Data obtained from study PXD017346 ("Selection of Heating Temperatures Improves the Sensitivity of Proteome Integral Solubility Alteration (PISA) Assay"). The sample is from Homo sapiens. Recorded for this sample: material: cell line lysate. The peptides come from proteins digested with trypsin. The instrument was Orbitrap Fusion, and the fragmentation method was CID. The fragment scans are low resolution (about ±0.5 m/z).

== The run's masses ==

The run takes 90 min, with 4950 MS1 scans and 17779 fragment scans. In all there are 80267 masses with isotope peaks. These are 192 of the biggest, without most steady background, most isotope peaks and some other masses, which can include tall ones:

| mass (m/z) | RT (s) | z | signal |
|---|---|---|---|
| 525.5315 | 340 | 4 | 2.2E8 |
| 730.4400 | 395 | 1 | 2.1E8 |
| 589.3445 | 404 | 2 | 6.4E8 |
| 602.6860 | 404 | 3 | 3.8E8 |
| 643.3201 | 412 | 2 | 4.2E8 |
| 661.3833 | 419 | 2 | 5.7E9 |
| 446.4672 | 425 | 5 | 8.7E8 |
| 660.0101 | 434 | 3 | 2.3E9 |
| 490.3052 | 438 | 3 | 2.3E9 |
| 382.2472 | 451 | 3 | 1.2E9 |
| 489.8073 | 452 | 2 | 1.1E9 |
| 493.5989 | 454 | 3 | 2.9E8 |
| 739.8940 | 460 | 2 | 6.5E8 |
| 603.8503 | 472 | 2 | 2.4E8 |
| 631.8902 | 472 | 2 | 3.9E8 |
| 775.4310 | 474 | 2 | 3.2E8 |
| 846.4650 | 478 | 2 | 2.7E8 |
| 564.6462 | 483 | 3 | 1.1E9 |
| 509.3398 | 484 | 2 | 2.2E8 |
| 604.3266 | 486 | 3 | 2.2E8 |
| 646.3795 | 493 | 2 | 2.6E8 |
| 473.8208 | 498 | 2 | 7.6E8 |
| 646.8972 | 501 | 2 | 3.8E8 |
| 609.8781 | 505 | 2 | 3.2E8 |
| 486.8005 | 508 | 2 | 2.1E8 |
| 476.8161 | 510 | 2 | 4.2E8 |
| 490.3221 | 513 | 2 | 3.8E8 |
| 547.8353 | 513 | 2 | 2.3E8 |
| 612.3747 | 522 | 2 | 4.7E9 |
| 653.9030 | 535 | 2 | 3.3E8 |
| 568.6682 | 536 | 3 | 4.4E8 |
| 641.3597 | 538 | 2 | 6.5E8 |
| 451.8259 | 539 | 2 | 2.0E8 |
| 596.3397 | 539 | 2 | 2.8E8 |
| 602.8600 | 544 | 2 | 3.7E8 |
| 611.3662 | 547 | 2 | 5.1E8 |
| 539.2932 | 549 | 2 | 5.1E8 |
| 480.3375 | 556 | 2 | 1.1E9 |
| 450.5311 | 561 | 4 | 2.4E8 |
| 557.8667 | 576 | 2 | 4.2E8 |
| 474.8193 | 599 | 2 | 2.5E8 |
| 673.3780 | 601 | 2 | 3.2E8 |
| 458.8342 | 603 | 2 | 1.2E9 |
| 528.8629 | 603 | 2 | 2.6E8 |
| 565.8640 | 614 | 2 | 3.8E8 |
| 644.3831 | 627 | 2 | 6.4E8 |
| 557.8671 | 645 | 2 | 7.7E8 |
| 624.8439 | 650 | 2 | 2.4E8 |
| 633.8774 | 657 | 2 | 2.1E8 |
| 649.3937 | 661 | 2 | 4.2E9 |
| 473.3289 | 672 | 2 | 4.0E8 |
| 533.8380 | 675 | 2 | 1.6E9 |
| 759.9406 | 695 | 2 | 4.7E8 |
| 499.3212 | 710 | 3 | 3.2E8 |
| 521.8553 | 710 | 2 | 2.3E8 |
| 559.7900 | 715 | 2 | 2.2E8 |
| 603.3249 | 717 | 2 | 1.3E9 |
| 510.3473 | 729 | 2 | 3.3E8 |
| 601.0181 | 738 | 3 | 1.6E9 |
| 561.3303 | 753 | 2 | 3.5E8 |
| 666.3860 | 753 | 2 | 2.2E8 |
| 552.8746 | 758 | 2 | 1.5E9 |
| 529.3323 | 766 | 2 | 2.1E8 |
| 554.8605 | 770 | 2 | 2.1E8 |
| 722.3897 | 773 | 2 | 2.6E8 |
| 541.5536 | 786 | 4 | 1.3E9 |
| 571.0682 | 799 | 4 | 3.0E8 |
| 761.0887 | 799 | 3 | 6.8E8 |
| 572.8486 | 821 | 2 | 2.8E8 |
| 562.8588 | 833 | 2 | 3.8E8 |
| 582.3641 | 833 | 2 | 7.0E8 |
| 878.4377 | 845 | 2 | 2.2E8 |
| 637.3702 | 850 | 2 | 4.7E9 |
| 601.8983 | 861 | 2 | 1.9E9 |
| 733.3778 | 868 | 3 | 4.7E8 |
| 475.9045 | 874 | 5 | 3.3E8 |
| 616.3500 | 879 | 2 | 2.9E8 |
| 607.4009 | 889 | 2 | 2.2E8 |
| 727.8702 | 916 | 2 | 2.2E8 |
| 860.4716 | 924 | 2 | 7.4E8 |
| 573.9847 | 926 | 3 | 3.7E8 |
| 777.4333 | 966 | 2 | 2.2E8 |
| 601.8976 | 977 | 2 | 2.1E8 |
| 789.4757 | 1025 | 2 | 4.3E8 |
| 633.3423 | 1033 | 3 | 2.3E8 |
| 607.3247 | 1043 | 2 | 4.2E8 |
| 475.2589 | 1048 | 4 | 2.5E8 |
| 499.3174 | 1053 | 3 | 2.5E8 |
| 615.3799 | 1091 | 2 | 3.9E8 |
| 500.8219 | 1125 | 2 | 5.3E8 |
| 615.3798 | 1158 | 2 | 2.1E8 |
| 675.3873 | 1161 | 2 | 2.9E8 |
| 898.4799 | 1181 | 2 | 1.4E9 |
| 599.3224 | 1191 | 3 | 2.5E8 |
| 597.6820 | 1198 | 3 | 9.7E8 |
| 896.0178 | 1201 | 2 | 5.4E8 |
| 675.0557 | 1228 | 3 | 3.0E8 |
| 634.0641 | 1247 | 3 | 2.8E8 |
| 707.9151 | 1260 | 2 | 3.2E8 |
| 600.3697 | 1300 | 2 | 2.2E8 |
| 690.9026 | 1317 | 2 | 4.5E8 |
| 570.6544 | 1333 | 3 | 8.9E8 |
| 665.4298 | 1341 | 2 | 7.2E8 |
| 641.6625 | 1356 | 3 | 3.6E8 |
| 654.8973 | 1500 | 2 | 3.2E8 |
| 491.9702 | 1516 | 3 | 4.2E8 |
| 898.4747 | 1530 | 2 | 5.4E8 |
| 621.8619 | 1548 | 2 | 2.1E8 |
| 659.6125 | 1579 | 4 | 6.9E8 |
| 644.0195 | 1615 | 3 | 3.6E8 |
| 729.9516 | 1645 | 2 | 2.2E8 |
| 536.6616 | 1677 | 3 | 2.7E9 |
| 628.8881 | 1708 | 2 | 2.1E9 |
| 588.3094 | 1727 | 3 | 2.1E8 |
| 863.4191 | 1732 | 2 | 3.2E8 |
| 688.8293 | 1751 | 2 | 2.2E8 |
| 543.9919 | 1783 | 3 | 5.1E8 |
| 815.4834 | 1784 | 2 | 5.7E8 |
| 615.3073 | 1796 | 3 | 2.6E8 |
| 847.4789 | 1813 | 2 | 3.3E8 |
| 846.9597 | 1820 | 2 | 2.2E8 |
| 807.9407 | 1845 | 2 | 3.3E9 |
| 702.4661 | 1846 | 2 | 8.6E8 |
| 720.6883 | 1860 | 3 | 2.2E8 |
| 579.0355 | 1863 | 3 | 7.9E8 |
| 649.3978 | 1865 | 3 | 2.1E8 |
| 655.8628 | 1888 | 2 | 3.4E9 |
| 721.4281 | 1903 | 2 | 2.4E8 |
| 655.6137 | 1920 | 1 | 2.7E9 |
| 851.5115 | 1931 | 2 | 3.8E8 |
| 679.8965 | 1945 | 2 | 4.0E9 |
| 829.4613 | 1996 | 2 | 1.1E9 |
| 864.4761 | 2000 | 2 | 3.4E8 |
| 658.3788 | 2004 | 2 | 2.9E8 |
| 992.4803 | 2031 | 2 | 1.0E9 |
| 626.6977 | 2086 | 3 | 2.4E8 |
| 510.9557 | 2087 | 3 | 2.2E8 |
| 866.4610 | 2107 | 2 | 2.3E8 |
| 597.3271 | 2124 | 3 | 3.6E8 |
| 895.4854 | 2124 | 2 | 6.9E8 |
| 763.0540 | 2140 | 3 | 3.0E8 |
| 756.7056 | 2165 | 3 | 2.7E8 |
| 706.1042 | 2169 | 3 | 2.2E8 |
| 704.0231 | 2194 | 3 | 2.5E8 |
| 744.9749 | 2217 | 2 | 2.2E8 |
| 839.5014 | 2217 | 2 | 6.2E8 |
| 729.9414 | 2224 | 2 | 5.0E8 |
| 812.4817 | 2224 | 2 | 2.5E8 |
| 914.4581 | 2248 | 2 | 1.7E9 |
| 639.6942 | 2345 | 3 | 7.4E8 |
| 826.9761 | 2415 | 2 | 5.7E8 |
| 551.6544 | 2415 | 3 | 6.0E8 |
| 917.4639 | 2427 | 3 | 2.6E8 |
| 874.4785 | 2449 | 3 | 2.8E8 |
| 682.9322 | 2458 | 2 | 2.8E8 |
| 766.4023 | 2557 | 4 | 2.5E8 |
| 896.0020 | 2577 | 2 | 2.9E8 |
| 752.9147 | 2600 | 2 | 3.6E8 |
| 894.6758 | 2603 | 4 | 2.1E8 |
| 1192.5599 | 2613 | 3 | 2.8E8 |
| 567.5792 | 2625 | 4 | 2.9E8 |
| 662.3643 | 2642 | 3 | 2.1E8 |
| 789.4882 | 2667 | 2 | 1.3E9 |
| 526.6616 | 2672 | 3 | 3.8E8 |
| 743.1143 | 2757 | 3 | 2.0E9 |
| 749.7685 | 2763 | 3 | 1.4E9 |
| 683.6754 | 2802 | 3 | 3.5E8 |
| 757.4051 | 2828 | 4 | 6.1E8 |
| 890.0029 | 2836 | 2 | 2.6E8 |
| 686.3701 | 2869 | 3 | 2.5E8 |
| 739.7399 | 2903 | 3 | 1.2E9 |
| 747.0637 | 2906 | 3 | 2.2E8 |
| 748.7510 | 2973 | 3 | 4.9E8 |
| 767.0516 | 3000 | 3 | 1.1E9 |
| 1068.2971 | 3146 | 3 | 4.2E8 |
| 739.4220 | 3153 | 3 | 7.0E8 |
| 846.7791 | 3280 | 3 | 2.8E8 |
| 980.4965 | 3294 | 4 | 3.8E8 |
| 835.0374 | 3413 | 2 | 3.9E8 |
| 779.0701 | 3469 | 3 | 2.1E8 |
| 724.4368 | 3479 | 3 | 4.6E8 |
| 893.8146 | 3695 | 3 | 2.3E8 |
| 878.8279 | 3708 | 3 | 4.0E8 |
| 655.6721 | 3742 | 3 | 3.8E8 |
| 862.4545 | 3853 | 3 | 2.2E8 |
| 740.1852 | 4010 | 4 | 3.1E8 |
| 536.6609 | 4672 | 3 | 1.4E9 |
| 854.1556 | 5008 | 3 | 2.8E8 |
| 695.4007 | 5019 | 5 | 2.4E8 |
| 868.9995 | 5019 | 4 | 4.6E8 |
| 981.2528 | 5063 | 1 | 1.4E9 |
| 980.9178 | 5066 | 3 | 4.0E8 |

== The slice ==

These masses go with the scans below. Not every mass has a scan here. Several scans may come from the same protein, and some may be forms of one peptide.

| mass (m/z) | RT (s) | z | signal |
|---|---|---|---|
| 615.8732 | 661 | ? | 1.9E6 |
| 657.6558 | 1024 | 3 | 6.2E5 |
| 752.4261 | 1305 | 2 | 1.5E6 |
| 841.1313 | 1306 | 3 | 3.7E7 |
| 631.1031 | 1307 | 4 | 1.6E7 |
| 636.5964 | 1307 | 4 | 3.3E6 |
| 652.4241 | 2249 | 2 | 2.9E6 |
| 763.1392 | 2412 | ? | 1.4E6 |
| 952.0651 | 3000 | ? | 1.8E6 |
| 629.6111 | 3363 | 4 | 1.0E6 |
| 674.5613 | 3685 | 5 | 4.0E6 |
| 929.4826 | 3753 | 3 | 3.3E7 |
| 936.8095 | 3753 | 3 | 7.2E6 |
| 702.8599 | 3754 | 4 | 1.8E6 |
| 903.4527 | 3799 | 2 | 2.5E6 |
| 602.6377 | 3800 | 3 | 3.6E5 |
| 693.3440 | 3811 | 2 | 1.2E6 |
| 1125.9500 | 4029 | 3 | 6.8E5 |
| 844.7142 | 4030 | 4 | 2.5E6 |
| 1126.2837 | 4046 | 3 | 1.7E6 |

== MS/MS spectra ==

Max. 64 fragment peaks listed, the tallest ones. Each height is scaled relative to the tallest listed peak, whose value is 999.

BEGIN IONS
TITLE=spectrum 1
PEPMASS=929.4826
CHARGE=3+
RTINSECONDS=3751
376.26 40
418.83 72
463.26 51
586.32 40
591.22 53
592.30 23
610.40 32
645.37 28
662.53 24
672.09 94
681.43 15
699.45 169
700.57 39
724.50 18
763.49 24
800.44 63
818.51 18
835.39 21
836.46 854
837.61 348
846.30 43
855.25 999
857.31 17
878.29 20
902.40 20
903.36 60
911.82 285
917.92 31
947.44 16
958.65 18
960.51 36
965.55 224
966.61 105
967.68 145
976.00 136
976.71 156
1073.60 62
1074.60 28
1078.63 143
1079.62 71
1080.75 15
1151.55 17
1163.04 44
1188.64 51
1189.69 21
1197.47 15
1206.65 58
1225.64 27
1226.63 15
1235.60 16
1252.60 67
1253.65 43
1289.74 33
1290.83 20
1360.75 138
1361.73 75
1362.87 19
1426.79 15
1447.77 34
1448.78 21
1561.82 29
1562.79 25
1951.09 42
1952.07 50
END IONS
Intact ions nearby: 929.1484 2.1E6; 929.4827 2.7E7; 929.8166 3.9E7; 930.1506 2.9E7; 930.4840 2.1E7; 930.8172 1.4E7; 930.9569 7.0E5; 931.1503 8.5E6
Candidates, best first:
* (tmt)-QDLITC(cam)LDTASNFLEPEFSK(tmt) (99%)
Protein: Discoidin, CUB and LCCL domain-containing protein 2 (DCBLD2, Q96PD2)
Fragment annotation: 376.26 is y1; 418.83 is y5++; 463.26 is y2; 586.32 is b3; 610.40 is y3; 672.09 is b10-H2O++; 699.45 is b4; 700.57 is b4 isotope; 836.46 is y5; 837.61 is y5 isotope; 855.25 is b13++; 902.40 is b14-H2O++; 911.82 is b14++; 960.51 is b6; 965.55 is y6; 966.61 is y6 isotope; 976.00 is b15++; 1073.60 is b7; 1074.60 is b7 isotope; 1078.63 is y7; 1079.62 is y7 isotope; 1188.64 is b8; 1189.69 is b8 isotope; 1225.64 is y8; 1226.63 is y8 isotope; 1289.74 is b9; 1290.83 is b9 isotope; 1360.75 is b10; 1361.73 is b10 isotope; 1426.79 is y10; 1447.77 is b11; 1448.78 is b11 isotope; 1561.82 is b12; 1562.79 is b12 isotope; 1951.09 is b15; 1952.07 is b15 isotope

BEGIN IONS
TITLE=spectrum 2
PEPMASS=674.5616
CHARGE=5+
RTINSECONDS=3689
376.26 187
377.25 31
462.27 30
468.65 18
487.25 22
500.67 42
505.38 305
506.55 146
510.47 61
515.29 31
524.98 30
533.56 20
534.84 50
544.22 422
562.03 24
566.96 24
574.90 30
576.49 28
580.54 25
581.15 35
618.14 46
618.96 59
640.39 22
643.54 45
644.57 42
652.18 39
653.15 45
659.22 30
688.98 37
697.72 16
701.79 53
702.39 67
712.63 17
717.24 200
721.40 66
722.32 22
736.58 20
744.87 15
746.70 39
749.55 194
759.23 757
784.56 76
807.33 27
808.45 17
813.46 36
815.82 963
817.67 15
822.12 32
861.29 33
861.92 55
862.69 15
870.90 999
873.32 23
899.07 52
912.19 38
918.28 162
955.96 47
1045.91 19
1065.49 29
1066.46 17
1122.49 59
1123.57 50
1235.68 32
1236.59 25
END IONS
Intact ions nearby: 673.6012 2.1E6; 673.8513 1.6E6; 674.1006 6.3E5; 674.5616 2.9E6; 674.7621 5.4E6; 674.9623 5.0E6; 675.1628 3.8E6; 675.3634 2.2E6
Candidates, best first:
* (tmt)-DGIEPGHIPGTVNIPFTDFLSQEGLEK(tmt) (99%)
Protein: 3-mercaptopyruvate sulfurtransferase (MPST, P25325)
Fragment annotation: 376.26 is y1; 377.25 is y1 isotope; 505.38 is y2; 515.29 is b3; 759.23 is b13++; 815.82 is b14++; 870.90 is y13++; 918.28 is y14-H2O++

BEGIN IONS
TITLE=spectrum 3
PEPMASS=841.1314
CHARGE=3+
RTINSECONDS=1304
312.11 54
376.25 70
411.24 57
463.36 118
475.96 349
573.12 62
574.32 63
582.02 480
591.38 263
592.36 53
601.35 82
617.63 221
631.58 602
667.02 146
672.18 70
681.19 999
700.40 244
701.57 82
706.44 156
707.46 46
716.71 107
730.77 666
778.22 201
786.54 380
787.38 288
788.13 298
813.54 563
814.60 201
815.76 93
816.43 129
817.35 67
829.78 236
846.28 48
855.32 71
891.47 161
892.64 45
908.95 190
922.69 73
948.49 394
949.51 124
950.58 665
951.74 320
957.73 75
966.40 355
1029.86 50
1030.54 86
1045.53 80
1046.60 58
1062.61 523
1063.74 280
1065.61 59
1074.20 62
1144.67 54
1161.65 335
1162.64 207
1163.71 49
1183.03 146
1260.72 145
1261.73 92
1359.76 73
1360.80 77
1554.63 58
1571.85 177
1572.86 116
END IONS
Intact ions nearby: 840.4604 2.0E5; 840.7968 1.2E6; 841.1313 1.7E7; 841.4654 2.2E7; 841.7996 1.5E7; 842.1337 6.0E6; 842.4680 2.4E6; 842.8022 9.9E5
Candidates, best first:
* (tmt)-SLGNVIHPDVVVNGGQDQSK(tmt) (99%)
Protein: Isoleucine--tRNA ligase, mitochondrial (IARS2, Q9NSE4)
Fragment annotation: 376.25 is y1; 463.36 is y2; 475.96 is b7++; 574.32 is y3-NH3; 582.02 is b9++; 591.38 is y3; 592.36 is y3 isotope; 601.35 is b4; 631.58 is b10++; 681.19 is b11++; 700.40 is b5; 701.57 is b5 isotope; 706.44 is y4; 707.46 is y4 isotope; 730.77 is b12++; 786.54 is y13++; 813.54 is b6; 814.60 is b6 isotope; 816.43 is y5-H2O or b14++; 891.47 is y6; 892.64 is y6 isotope; 908.95 is b16++; 948.49 is y7; 949.51 is y7 isotope; 950.58 is b7; 951.74 is b7 isotope; 966.40 is b17++; 1045.53 is y8-NH3; 1062.61 is y8; 1063.74 is y8 isotope; 1161.65 is y9; 1260.72 is y10; 1359.76 is y11; 1360.80 is b11; 1571.85 is y13; 1572.86 is y13 isotope

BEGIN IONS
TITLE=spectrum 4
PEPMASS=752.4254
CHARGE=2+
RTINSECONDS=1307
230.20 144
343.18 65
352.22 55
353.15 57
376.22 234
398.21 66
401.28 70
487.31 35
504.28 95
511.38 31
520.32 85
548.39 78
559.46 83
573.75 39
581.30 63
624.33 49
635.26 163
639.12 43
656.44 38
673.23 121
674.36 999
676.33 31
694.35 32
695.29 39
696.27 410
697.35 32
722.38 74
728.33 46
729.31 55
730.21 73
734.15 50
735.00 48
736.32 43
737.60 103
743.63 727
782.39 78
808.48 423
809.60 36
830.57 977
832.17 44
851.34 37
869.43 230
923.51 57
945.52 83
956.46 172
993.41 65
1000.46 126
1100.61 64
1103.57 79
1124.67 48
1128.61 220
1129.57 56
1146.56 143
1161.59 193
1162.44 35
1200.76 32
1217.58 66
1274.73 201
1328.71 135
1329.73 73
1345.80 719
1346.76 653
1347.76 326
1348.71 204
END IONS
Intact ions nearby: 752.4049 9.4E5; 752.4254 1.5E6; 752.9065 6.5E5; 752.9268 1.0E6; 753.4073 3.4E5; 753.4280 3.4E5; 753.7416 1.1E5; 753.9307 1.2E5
Candidates, best first: no reliable match

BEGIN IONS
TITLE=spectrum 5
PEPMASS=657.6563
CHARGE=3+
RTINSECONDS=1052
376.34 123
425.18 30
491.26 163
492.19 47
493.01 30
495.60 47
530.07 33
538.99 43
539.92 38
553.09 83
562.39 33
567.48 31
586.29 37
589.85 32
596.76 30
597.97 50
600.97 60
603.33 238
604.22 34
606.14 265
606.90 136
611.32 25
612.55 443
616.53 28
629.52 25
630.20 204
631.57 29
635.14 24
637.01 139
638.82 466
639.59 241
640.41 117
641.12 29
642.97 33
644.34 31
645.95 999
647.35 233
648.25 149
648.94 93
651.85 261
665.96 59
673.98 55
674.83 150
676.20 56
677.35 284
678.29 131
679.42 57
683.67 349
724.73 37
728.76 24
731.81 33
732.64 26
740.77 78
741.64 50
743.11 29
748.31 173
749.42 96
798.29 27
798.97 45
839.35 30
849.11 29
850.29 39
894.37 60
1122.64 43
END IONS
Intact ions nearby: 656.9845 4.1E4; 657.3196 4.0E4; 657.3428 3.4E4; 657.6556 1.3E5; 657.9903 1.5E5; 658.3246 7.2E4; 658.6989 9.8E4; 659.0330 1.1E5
Candidates, best first: no reliable match

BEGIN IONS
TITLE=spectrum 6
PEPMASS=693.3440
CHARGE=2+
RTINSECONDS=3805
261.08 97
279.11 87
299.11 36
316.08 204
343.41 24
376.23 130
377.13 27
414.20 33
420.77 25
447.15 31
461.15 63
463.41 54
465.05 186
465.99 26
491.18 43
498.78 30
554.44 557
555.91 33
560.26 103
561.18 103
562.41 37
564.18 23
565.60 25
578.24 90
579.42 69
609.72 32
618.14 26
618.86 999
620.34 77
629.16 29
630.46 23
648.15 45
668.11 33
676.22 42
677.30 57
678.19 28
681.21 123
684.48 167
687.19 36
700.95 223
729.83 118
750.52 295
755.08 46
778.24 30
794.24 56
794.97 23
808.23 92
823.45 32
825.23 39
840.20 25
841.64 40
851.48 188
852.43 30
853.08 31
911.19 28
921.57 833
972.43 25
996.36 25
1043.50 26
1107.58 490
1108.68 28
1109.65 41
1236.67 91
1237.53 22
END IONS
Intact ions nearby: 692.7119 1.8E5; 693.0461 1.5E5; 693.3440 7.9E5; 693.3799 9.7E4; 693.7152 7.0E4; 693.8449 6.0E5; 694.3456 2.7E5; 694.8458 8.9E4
Candidates, best first:
* (tmt)-LAFSC(cam)IWEM (99%)
Protein: Exosome complex exonuclease RRP44 (DIS3, Q9Y2L1)
Fragment annotation: 261.08 is y2-H2O; 279.11 is y2; 343.41 is b1; 414.20 is b2; 447.15 is y3-H2O; 465.05 is y3; 465.99 is y3 isotope; 560.26 is y4-H2O; 578.24 is y4; 620.34 is a4; 630.46 is b4-H2O; 684.48 is p-H2O++; 808.23 is b5; 825.23 is y6; 921.57 is b6; 972.43 is y7; 1043.50 is y8; 1107.58 is b7; 1108.68 is b7 isotope; 1236.67 is b8; 1237.53 is b8 isotope

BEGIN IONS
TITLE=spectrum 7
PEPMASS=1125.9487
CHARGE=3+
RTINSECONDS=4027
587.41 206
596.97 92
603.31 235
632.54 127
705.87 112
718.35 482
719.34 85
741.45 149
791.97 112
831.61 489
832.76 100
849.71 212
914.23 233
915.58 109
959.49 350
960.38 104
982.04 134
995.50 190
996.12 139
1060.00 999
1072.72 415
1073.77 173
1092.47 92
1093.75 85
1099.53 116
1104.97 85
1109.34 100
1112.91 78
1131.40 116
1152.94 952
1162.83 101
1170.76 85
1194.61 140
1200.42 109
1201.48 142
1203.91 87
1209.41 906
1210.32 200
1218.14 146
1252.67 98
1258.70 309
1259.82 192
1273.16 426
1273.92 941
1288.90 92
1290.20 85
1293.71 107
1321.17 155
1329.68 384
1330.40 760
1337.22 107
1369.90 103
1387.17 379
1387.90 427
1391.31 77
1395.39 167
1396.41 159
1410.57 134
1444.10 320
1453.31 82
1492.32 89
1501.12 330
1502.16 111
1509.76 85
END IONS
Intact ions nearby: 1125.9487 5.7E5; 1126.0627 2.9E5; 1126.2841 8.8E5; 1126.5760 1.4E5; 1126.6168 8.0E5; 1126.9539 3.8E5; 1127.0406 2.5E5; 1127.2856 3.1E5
Candidates, best first:
* (tmt)-K(tmt)PGPPWAAFATDEYQWLQIDLNK(tmt) (99%)
Protein: Discoidin, CUB and LCCL domain-containing protein 2 (DCBLD2, Q96PD2)
Fragment annotation: 587.41 is b1; 596.97 is b7++; 603.31 is y3; 632.54 is b8++; 705.87 is b9++; 718.35 is y4; 719.34 is y4 isotope; 741.45 is b3; 791.97 is b11++; 831.61 is y5; 832.76 is y5 isotope; 849.71 is b12++; 914.23 is b13++; 959.49 is y6; 960.38 is y6 isotope; 995.50 is b14++; 1060.00 is b15++; 1072.72 is y7; 1073.77 is y7 isotope; 1092.47 is y16++; 1152.94 is b16++; 1209.41 is b17++; 1258.70 is y8; 1259.82 is y8 isotope; 1273.16 is b18++; 1329.68 is b19++; 1387.17 is b20++; 1395.39 is y22++; 1444.10 is b21++; 1501.12 is b22++

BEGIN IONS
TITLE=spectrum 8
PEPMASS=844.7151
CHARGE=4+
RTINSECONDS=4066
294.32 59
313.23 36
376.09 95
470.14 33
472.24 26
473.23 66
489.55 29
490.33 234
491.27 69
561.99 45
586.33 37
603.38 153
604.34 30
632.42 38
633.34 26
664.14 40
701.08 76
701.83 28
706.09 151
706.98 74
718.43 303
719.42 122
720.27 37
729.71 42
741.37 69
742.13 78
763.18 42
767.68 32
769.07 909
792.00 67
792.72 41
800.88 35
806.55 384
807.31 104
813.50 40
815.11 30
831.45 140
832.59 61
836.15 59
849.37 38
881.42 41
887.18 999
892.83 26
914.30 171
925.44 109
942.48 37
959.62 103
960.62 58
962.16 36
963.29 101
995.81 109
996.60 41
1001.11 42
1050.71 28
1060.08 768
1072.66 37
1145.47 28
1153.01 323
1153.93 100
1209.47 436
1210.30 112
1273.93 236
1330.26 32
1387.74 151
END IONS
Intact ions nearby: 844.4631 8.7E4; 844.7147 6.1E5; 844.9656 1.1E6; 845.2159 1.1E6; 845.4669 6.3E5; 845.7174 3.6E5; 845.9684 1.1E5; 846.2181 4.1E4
The same neutral mass as scan 7, at another charge. Shared peaks include that scan's b14++, b16++, b17++, y3, y4, y5, y6 and y7.
Candidates, best first:
* (tmt)-K(tmt)PGPPWAAFATDEYQWLQIDLNK(tmt) (99%)
Protein: Discoidin, CUB and LCCL domain-containing protein 2 (DCBLD2, Q96PD2)
Fragment annotation: 294.32 is b1++; 376.09 is y1; 490.33 is y2; 491.27 is y2 isotope; 586.33 is y3-NH3; 603.38 is y3; 604.34 is y3 isotope; 632.42 is b8++; 706.09 is b9++; 718.43 is y4; 719.42 is y4 isotope; 792.00 is b11++; 813.50 is y5-H2O; 831.45 is y5; 832.59 is y5 isotope; 849.37 is b12++; 914.30 is b13++; 959.62 is y6; 960.62 is y6 isotope; 995.81 is b14++; 1072.66 is y7; 1153.01 is b16++; 1209.47 is b17++

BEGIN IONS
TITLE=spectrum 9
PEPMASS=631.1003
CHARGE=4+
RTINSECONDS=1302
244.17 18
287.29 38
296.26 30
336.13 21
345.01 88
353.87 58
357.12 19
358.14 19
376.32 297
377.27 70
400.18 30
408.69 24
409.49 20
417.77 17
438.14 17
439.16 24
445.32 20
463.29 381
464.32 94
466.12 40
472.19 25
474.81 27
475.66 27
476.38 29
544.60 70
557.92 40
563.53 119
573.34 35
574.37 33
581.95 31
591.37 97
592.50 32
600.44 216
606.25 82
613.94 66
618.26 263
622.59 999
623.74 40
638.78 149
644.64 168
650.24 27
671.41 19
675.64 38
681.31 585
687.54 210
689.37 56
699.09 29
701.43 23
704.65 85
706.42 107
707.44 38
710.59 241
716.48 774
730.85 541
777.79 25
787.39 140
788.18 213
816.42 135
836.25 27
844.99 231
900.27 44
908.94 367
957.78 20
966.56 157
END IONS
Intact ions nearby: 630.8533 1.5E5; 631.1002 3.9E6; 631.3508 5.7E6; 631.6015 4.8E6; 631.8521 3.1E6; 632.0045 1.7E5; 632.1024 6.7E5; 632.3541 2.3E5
Same neutral mass as scan 3, at another charge and at about the same time. Shared peaks include scan 3's b11++, b12++, b16++, y1, y2, y3 and y4.
Candidates, best first:
* (tmt)-SLGNVIHPDVVVNGGQDQSK(tmt) (99%)
Protein: Isoleucine--tRNA ligase, mitochondrial (IARS2, Q9NSE4)
Fragment annotation: 296.26 is y3++; 376.32 is y1; 377.27 is y1 isotope; 463.29 is y2; 464.32 is y2 isotope; 474.81 is y7++; 591.37 is y3; 592.50 is y3 isotope; 681.31 is b11++; 689.37 is y4-NH3; 706.42 is y4; 707.44 is y4 isotope; 730.85 is b12++; 787.39 is b13++; 816.42 is y5-H2O or b14++; 908.94 is b16++

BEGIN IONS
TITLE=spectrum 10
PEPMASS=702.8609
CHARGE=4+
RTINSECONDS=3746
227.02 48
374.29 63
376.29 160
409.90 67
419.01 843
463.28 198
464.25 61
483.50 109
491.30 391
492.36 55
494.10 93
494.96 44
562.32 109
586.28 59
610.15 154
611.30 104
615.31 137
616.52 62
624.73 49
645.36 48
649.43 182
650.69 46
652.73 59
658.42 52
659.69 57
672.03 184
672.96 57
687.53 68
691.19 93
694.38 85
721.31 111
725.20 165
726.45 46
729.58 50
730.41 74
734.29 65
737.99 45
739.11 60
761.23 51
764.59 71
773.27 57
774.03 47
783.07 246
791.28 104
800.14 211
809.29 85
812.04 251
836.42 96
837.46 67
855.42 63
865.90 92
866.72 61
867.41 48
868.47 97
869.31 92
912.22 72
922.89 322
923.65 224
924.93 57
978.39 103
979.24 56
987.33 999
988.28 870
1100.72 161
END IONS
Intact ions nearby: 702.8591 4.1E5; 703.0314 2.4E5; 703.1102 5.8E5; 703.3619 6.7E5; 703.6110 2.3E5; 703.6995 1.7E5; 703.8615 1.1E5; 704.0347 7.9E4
Compared with scan 1, the neutral mass is about 21.99 Da heavier. The peaks in common include that scan's b3, y1, y2, y3, y5 and y5++. Moved by the same mass: scan 1's y6 to 987.33, y7 to 1100.72.
Candidates, best first:
* (tmt)-QDLITC(cam)LDTASNFLEPEFSK(tmt) with a sodium ion in place of a proton (+21.982 Da) (unlocalised) (90%)
Protein: Discoidin, CUB and LCCL domain-containing protein 2 (DCBLD2, Q96PD2)
Fragment annotation: 376.29 is y1; 419.01 is y5++; 463.28 is y2; 464.25 is y2 isotope; 586.28 is b3; 610.15 is y3; 672.03 is b10-H2O++; 721.31 is y4-H2O; 725.20 is y10++; 836.42 is y5; 837.46 is y5 isotope; 868.47 is y13++; 924.93 is y14++; 987.33 is y6; 1100.72 is y7

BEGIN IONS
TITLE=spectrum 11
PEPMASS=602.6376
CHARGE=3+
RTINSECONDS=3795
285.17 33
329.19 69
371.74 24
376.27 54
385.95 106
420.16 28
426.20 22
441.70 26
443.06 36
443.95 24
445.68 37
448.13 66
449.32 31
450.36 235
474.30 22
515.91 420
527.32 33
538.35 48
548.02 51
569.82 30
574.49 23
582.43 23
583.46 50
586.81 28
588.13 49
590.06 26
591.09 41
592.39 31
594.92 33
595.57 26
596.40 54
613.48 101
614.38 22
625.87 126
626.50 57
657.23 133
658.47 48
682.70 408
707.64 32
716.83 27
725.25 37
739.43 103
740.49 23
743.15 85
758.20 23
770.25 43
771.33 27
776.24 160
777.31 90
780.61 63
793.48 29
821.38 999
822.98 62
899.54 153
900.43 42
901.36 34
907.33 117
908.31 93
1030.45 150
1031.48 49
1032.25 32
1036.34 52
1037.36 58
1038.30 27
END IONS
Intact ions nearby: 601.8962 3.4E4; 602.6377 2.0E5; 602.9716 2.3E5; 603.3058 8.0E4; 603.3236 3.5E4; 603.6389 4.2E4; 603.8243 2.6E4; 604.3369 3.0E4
Candidates, best first:
* (tmt)-IAQDLEMYGINYF (99%)
Protein: Ezrin (EZR, P15311)
Fragment annotation: 443.06 is y3; 450.36 is b6++; 515.91 is b7++; 613.48 is y5; 614.38 is y5 isotope; 625.87 is b9++; 657.23 is b4; 682.70 is b10++; 739.43 is b11++; 770.25 is b5; 771.33 is b5 isotope; 776.24 is y6; 777.31 is y6 isotope; 821.38 is b12++; 899.54 is b6; 900.43 is b6 isotope; 907.33 is y7; 1030.45 is b7; 1031.48 is b7 isotope; 1036.34 is y8

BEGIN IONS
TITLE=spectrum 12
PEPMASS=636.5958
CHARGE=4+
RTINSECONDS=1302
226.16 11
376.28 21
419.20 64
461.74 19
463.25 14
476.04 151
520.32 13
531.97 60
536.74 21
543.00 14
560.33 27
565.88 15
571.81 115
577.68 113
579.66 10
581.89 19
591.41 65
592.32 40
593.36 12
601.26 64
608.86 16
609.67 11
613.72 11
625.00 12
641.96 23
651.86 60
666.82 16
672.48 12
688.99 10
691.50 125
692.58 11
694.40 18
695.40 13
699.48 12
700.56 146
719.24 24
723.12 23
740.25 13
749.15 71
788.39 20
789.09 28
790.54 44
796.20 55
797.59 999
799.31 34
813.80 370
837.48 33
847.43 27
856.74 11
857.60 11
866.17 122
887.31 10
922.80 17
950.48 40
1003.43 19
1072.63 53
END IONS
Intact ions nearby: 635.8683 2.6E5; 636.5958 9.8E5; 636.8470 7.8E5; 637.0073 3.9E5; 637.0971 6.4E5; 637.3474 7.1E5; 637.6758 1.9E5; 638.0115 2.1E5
Compared with scan 3, the neutral mass is about 21.98 Da heavier. Shared peaks include scan 3's b4, b5, b6, b7, b7++, y1 and y3. Shifted by that mass, divided by the ion's charge: scan 3's y13++ to 797.59.
Candidates, best first:
* (tmt)-SLGNVIHPDVVVNGGQDQSK(tmt) and a sodium ion in place of a proton (+21.982 Da), position not fixed by the fragments (90%)
Protein: Isoleucine--tRNA ligase, mitochondrial (IARS2, Q9NSE4)
Fragment annotation: 376.28 is y1; 476.04 is b7++; 531.97 is y8++; 571.81 is y14-H2O+++; 577.68 is y14+++; 591.41 is y3; 601.26 is b4; 700.56 is b5; 749.15 is y12++; 797.59 is y13++; 813.80 is b6; 866.17 is y14++; 950.48 is b7

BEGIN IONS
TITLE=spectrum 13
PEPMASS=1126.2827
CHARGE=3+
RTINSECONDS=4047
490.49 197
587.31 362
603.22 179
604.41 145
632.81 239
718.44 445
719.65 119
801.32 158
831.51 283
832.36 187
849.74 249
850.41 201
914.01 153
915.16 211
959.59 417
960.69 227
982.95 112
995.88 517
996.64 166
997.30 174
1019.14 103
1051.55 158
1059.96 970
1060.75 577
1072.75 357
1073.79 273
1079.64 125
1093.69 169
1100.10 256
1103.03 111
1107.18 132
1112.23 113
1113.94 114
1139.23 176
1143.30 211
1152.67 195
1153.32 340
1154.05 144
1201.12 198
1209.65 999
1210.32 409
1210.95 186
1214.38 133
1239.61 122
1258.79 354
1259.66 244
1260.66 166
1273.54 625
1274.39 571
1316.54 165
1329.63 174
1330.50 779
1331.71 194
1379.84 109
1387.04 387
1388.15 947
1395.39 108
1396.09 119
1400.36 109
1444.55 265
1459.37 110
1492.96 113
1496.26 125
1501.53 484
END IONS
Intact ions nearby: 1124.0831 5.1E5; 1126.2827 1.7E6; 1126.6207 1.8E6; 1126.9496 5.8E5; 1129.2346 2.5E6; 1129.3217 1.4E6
Candidates, best first:
* (tmt)-K(tmt)PGPPWAAFATDEYQ(deam)WLQIDLNK(tmt) (40%)
* (tmt)-K(tmt)PGPPWAAFATDEYQWLQIDLNK(tmt) selected as M+1 (20%)
Protein: Discoidin, CUB and LCCL domain-containing protein 2 (DCBLD2, Q96PD2), if the peptide is right
Fragment annotation (top candidate): 587.31 is b1; 718.44 is y4; 831.51 is y5; 832.36 is y5 isotope; 849.74 is b12++; 914.01 is b13++; 959.59 is y6; 960.69 is y6 isotope; 995.88 is b14++; 1059.96 is b15++; 1072.75 is y7; 1073.79 is y7 isotope; 1153.32 is b16++; 1209.65 is b17++; 1258.79 is y8; 1259.66 is y8 isotope; 1273.54 is b18++; 1330.50 is b19++; 1388.15 is b20++; 1444.55 is b21++; 1501.53 is b22++

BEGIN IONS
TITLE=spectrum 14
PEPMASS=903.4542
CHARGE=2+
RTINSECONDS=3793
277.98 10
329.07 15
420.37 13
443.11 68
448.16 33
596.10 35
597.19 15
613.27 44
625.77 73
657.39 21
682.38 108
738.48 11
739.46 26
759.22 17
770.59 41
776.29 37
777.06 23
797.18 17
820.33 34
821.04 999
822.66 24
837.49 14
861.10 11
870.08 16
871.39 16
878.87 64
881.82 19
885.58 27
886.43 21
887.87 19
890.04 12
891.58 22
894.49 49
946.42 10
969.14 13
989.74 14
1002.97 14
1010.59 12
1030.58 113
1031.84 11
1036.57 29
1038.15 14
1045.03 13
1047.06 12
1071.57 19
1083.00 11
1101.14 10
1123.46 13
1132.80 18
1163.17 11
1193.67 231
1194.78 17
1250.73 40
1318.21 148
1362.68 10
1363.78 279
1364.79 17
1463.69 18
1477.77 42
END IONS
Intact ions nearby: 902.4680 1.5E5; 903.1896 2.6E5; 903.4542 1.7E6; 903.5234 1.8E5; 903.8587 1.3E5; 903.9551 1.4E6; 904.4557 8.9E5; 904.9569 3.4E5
The same neutral mass as scan 11, at another charge and at about the same time. Recurring here: that scan's b4, b5, b7, y3, y5, y6 and y8.
Candidates, best first:
* (tmt)-IAQDLEMYGINYF (99%)
Protein: Ezrin (EZR, P15311)
Fragment annotation: 443.11 is y3; 613.27 is y5; 657.39 is b4; 770.59 is b5; 776.29 is y6; 894.49 is p-H2O++; 1030.58 is b7; 1036.57 is y8; 1193.67 is b8; 1194.78 is b8 isotope; 1250.73 is b9; 1363.78 is b10; 1364.79 is b10 isotope; 1477.77 is b11

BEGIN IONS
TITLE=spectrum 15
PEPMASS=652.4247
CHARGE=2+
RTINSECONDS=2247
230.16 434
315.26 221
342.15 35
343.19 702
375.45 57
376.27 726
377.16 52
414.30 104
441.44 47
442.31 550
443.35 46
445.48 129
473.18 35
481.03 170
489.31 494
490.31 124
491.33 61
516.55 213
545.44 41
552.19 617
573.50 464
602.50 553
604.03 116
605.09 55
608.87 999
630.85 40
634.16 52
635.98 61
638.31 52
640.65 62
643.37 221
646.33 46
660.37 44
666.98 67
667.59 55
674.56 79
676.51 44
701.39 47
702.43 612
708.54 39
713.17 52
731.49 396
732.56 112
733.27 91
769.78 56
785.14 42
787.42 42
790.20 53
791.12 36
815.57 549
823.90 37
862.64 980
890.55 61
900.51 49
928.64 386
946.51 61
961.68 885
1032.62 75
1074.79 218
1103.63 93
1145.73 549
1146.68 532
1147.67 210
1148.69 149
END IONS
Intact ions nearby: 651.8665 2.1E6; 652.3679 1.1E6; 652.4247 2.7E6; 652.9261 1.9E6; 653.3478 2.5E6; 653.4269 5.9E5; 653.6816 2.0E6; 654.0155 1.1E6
Candidates, best first:
* (tmt)-LVMEIIK(tmt) (99%)
Protein: Probable helicase senataxin (SETX, Q7Z333)
Fragment annotation: 315.26 is a1; 343.19 is b1; 376.27 is y1; 377.16 is y1 isotope; 414.30 is a2; 442.31 is b2; 443.35 is b2 isotope; 489.31 is y2; 490.31 is y2 isotope; 545.44 is a3; 573.50 is b3; 602.50 is y3; 643.37 is p-H2O++; 702.43 is b4; 731.49 is y4; 732.56 is y4 isotope; 815.57 is b5; 862.64 is y5; 928.64 is b6; 961.68 is y6

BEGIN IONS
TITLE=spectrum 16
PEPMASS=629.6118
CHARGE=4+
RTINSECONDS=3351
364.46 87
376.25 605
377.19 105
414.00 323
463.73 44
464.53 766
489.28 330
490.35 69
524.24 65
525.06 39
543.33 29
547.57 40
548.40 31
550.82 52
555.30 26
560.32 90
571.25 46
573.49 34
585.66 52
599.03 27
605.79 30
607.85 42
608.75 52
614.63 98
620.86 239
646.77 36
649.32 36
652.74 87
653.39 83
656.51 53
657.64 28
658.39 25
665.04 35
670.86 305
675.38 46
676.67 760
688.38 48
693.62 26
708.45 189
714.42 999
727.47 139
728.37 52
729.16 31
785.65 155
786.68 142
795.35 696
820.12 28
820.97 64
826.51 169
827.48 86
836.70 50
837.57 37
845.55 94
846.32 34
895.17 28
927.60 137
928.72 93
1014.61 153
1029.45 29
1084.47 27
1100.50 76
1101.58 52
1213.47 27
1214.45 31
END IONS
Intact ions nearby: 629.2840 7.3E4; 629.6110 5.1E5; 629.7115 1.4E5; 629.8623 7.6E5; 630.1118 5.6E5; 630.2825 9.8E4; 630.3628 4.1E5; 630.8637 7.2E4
Candidates, best first:
* (tmt)-SLILAVTPANMDLANSDALK(tmt) (99%)
Protein: Dynamin-2 (DNM2, P50570)
Fragment annotation: 364.46 is b5++; 376.25 is y1; 377.19 is y1 isotope; 414.00 is b6++; 464.53 is b7++; 489.28 is y2; 490.35 is y2 isotope; 560.32 is y3; 656.51 is b4; 657.64 is b4 isotope; 658.39 is y4-NH3; 670.86 is b11++; 675.38 is y4; 727.47 is b5; 795.35 is y13++; 826.51 is b6; 827.48 is b6 isotope; 845.55 is y14++; 895.17 is y15++; 927.60 is b7; 928.72 is b7 isotope

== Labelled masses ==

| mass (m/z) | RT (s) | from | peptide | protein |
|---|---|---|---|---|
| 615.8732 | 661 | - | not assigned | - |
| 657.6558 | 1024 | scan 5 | not assigned | - |
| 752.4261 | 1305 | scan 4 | not assigned | - |
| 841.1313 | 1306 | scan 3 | (tmt)-SLGNVIHPDVVVNGGQDQSK(tmt) | IARS2 |
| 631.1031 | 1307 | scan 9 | (tmt)-SLGNVIHPDVVVNGGQDQSK(tmt) | IARS2 |
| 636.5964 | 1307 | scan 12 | (tmt)-SLGNVIHPDVVVNGGQDQSK(tmt) with a sodium ion in place of a proton (+21.982 Da) (unlocalised) | IARS2 |
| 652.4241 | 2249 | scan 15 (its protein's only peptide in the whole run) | (tmt)-LVMEIIK(tmt) | SETX (rests on one peptide) |
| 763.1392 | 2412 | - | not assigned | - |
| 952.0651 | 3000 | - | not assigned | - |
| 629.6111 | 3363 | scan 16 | (tmt)-SLILAVTPANMDLANSDALK(tmt) | DNM2 |
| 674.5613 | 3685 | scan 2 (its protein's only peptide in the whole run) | (tmt)-DGIEPGHIPGTVNIPFTDFLSQEGLEK(tmt) | MPST (rests on one peptide) |
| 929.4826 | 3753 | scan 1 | (tmt)-QDLITC(cam)LDTASNFLEPEFSK(tmt) | DCBLD2 |
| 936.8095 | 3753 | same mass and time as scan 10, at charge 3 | (tmt)-QDLITC(cam)LDTASNFLEPEFSK(tmt) and a sodium ion in place of a proton (+21.982 Da), position not fixed by the fragments | DCBLD2 |
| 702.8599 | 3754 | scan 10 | (tmt)-QDLITC(cam)LDTASNFLEPEFSK(tmt) plus a sodium ion in place of a proton (+21.982 Da), site not determined | DCBLD2 |
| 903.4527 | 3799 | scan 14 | (tmt)-IAQDLEMYGINYF | EZR |
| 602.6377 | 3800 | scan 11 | (tmt)-IAQDLEMYGINYF | EZR |
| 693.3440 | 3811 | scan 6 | (tmt)-LAFSC(cam)IWEM | DIS3 |
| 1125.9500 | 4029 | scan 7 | (tmt)-K(tmt)PGPPWAAFATDEYQWLQIDLNK(tmt) | DCBLD2 |
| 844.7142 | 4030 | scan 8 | (tmt)-K(tmt)PGPPWAAFATDEYQWLQIDLNK(tmt) | DCBLD2 |
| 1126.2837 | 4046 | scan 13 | (tmt)-K(tmt)PGPPWAAFATDEYQ(deam)WLQIDLNK(tmt) (only a guess) | DCBLD2, if the peptide is right |

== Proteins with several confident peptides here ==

- Scans 1, 7, 8 and 10: 2 peptides of Discoidin, CUB and LCCL domain-containing protein 2 (DCBLD2, Q96PD2). These scans cover residues 190-209 and 335-357 of its 775 residues. Scan 13 may belong here too.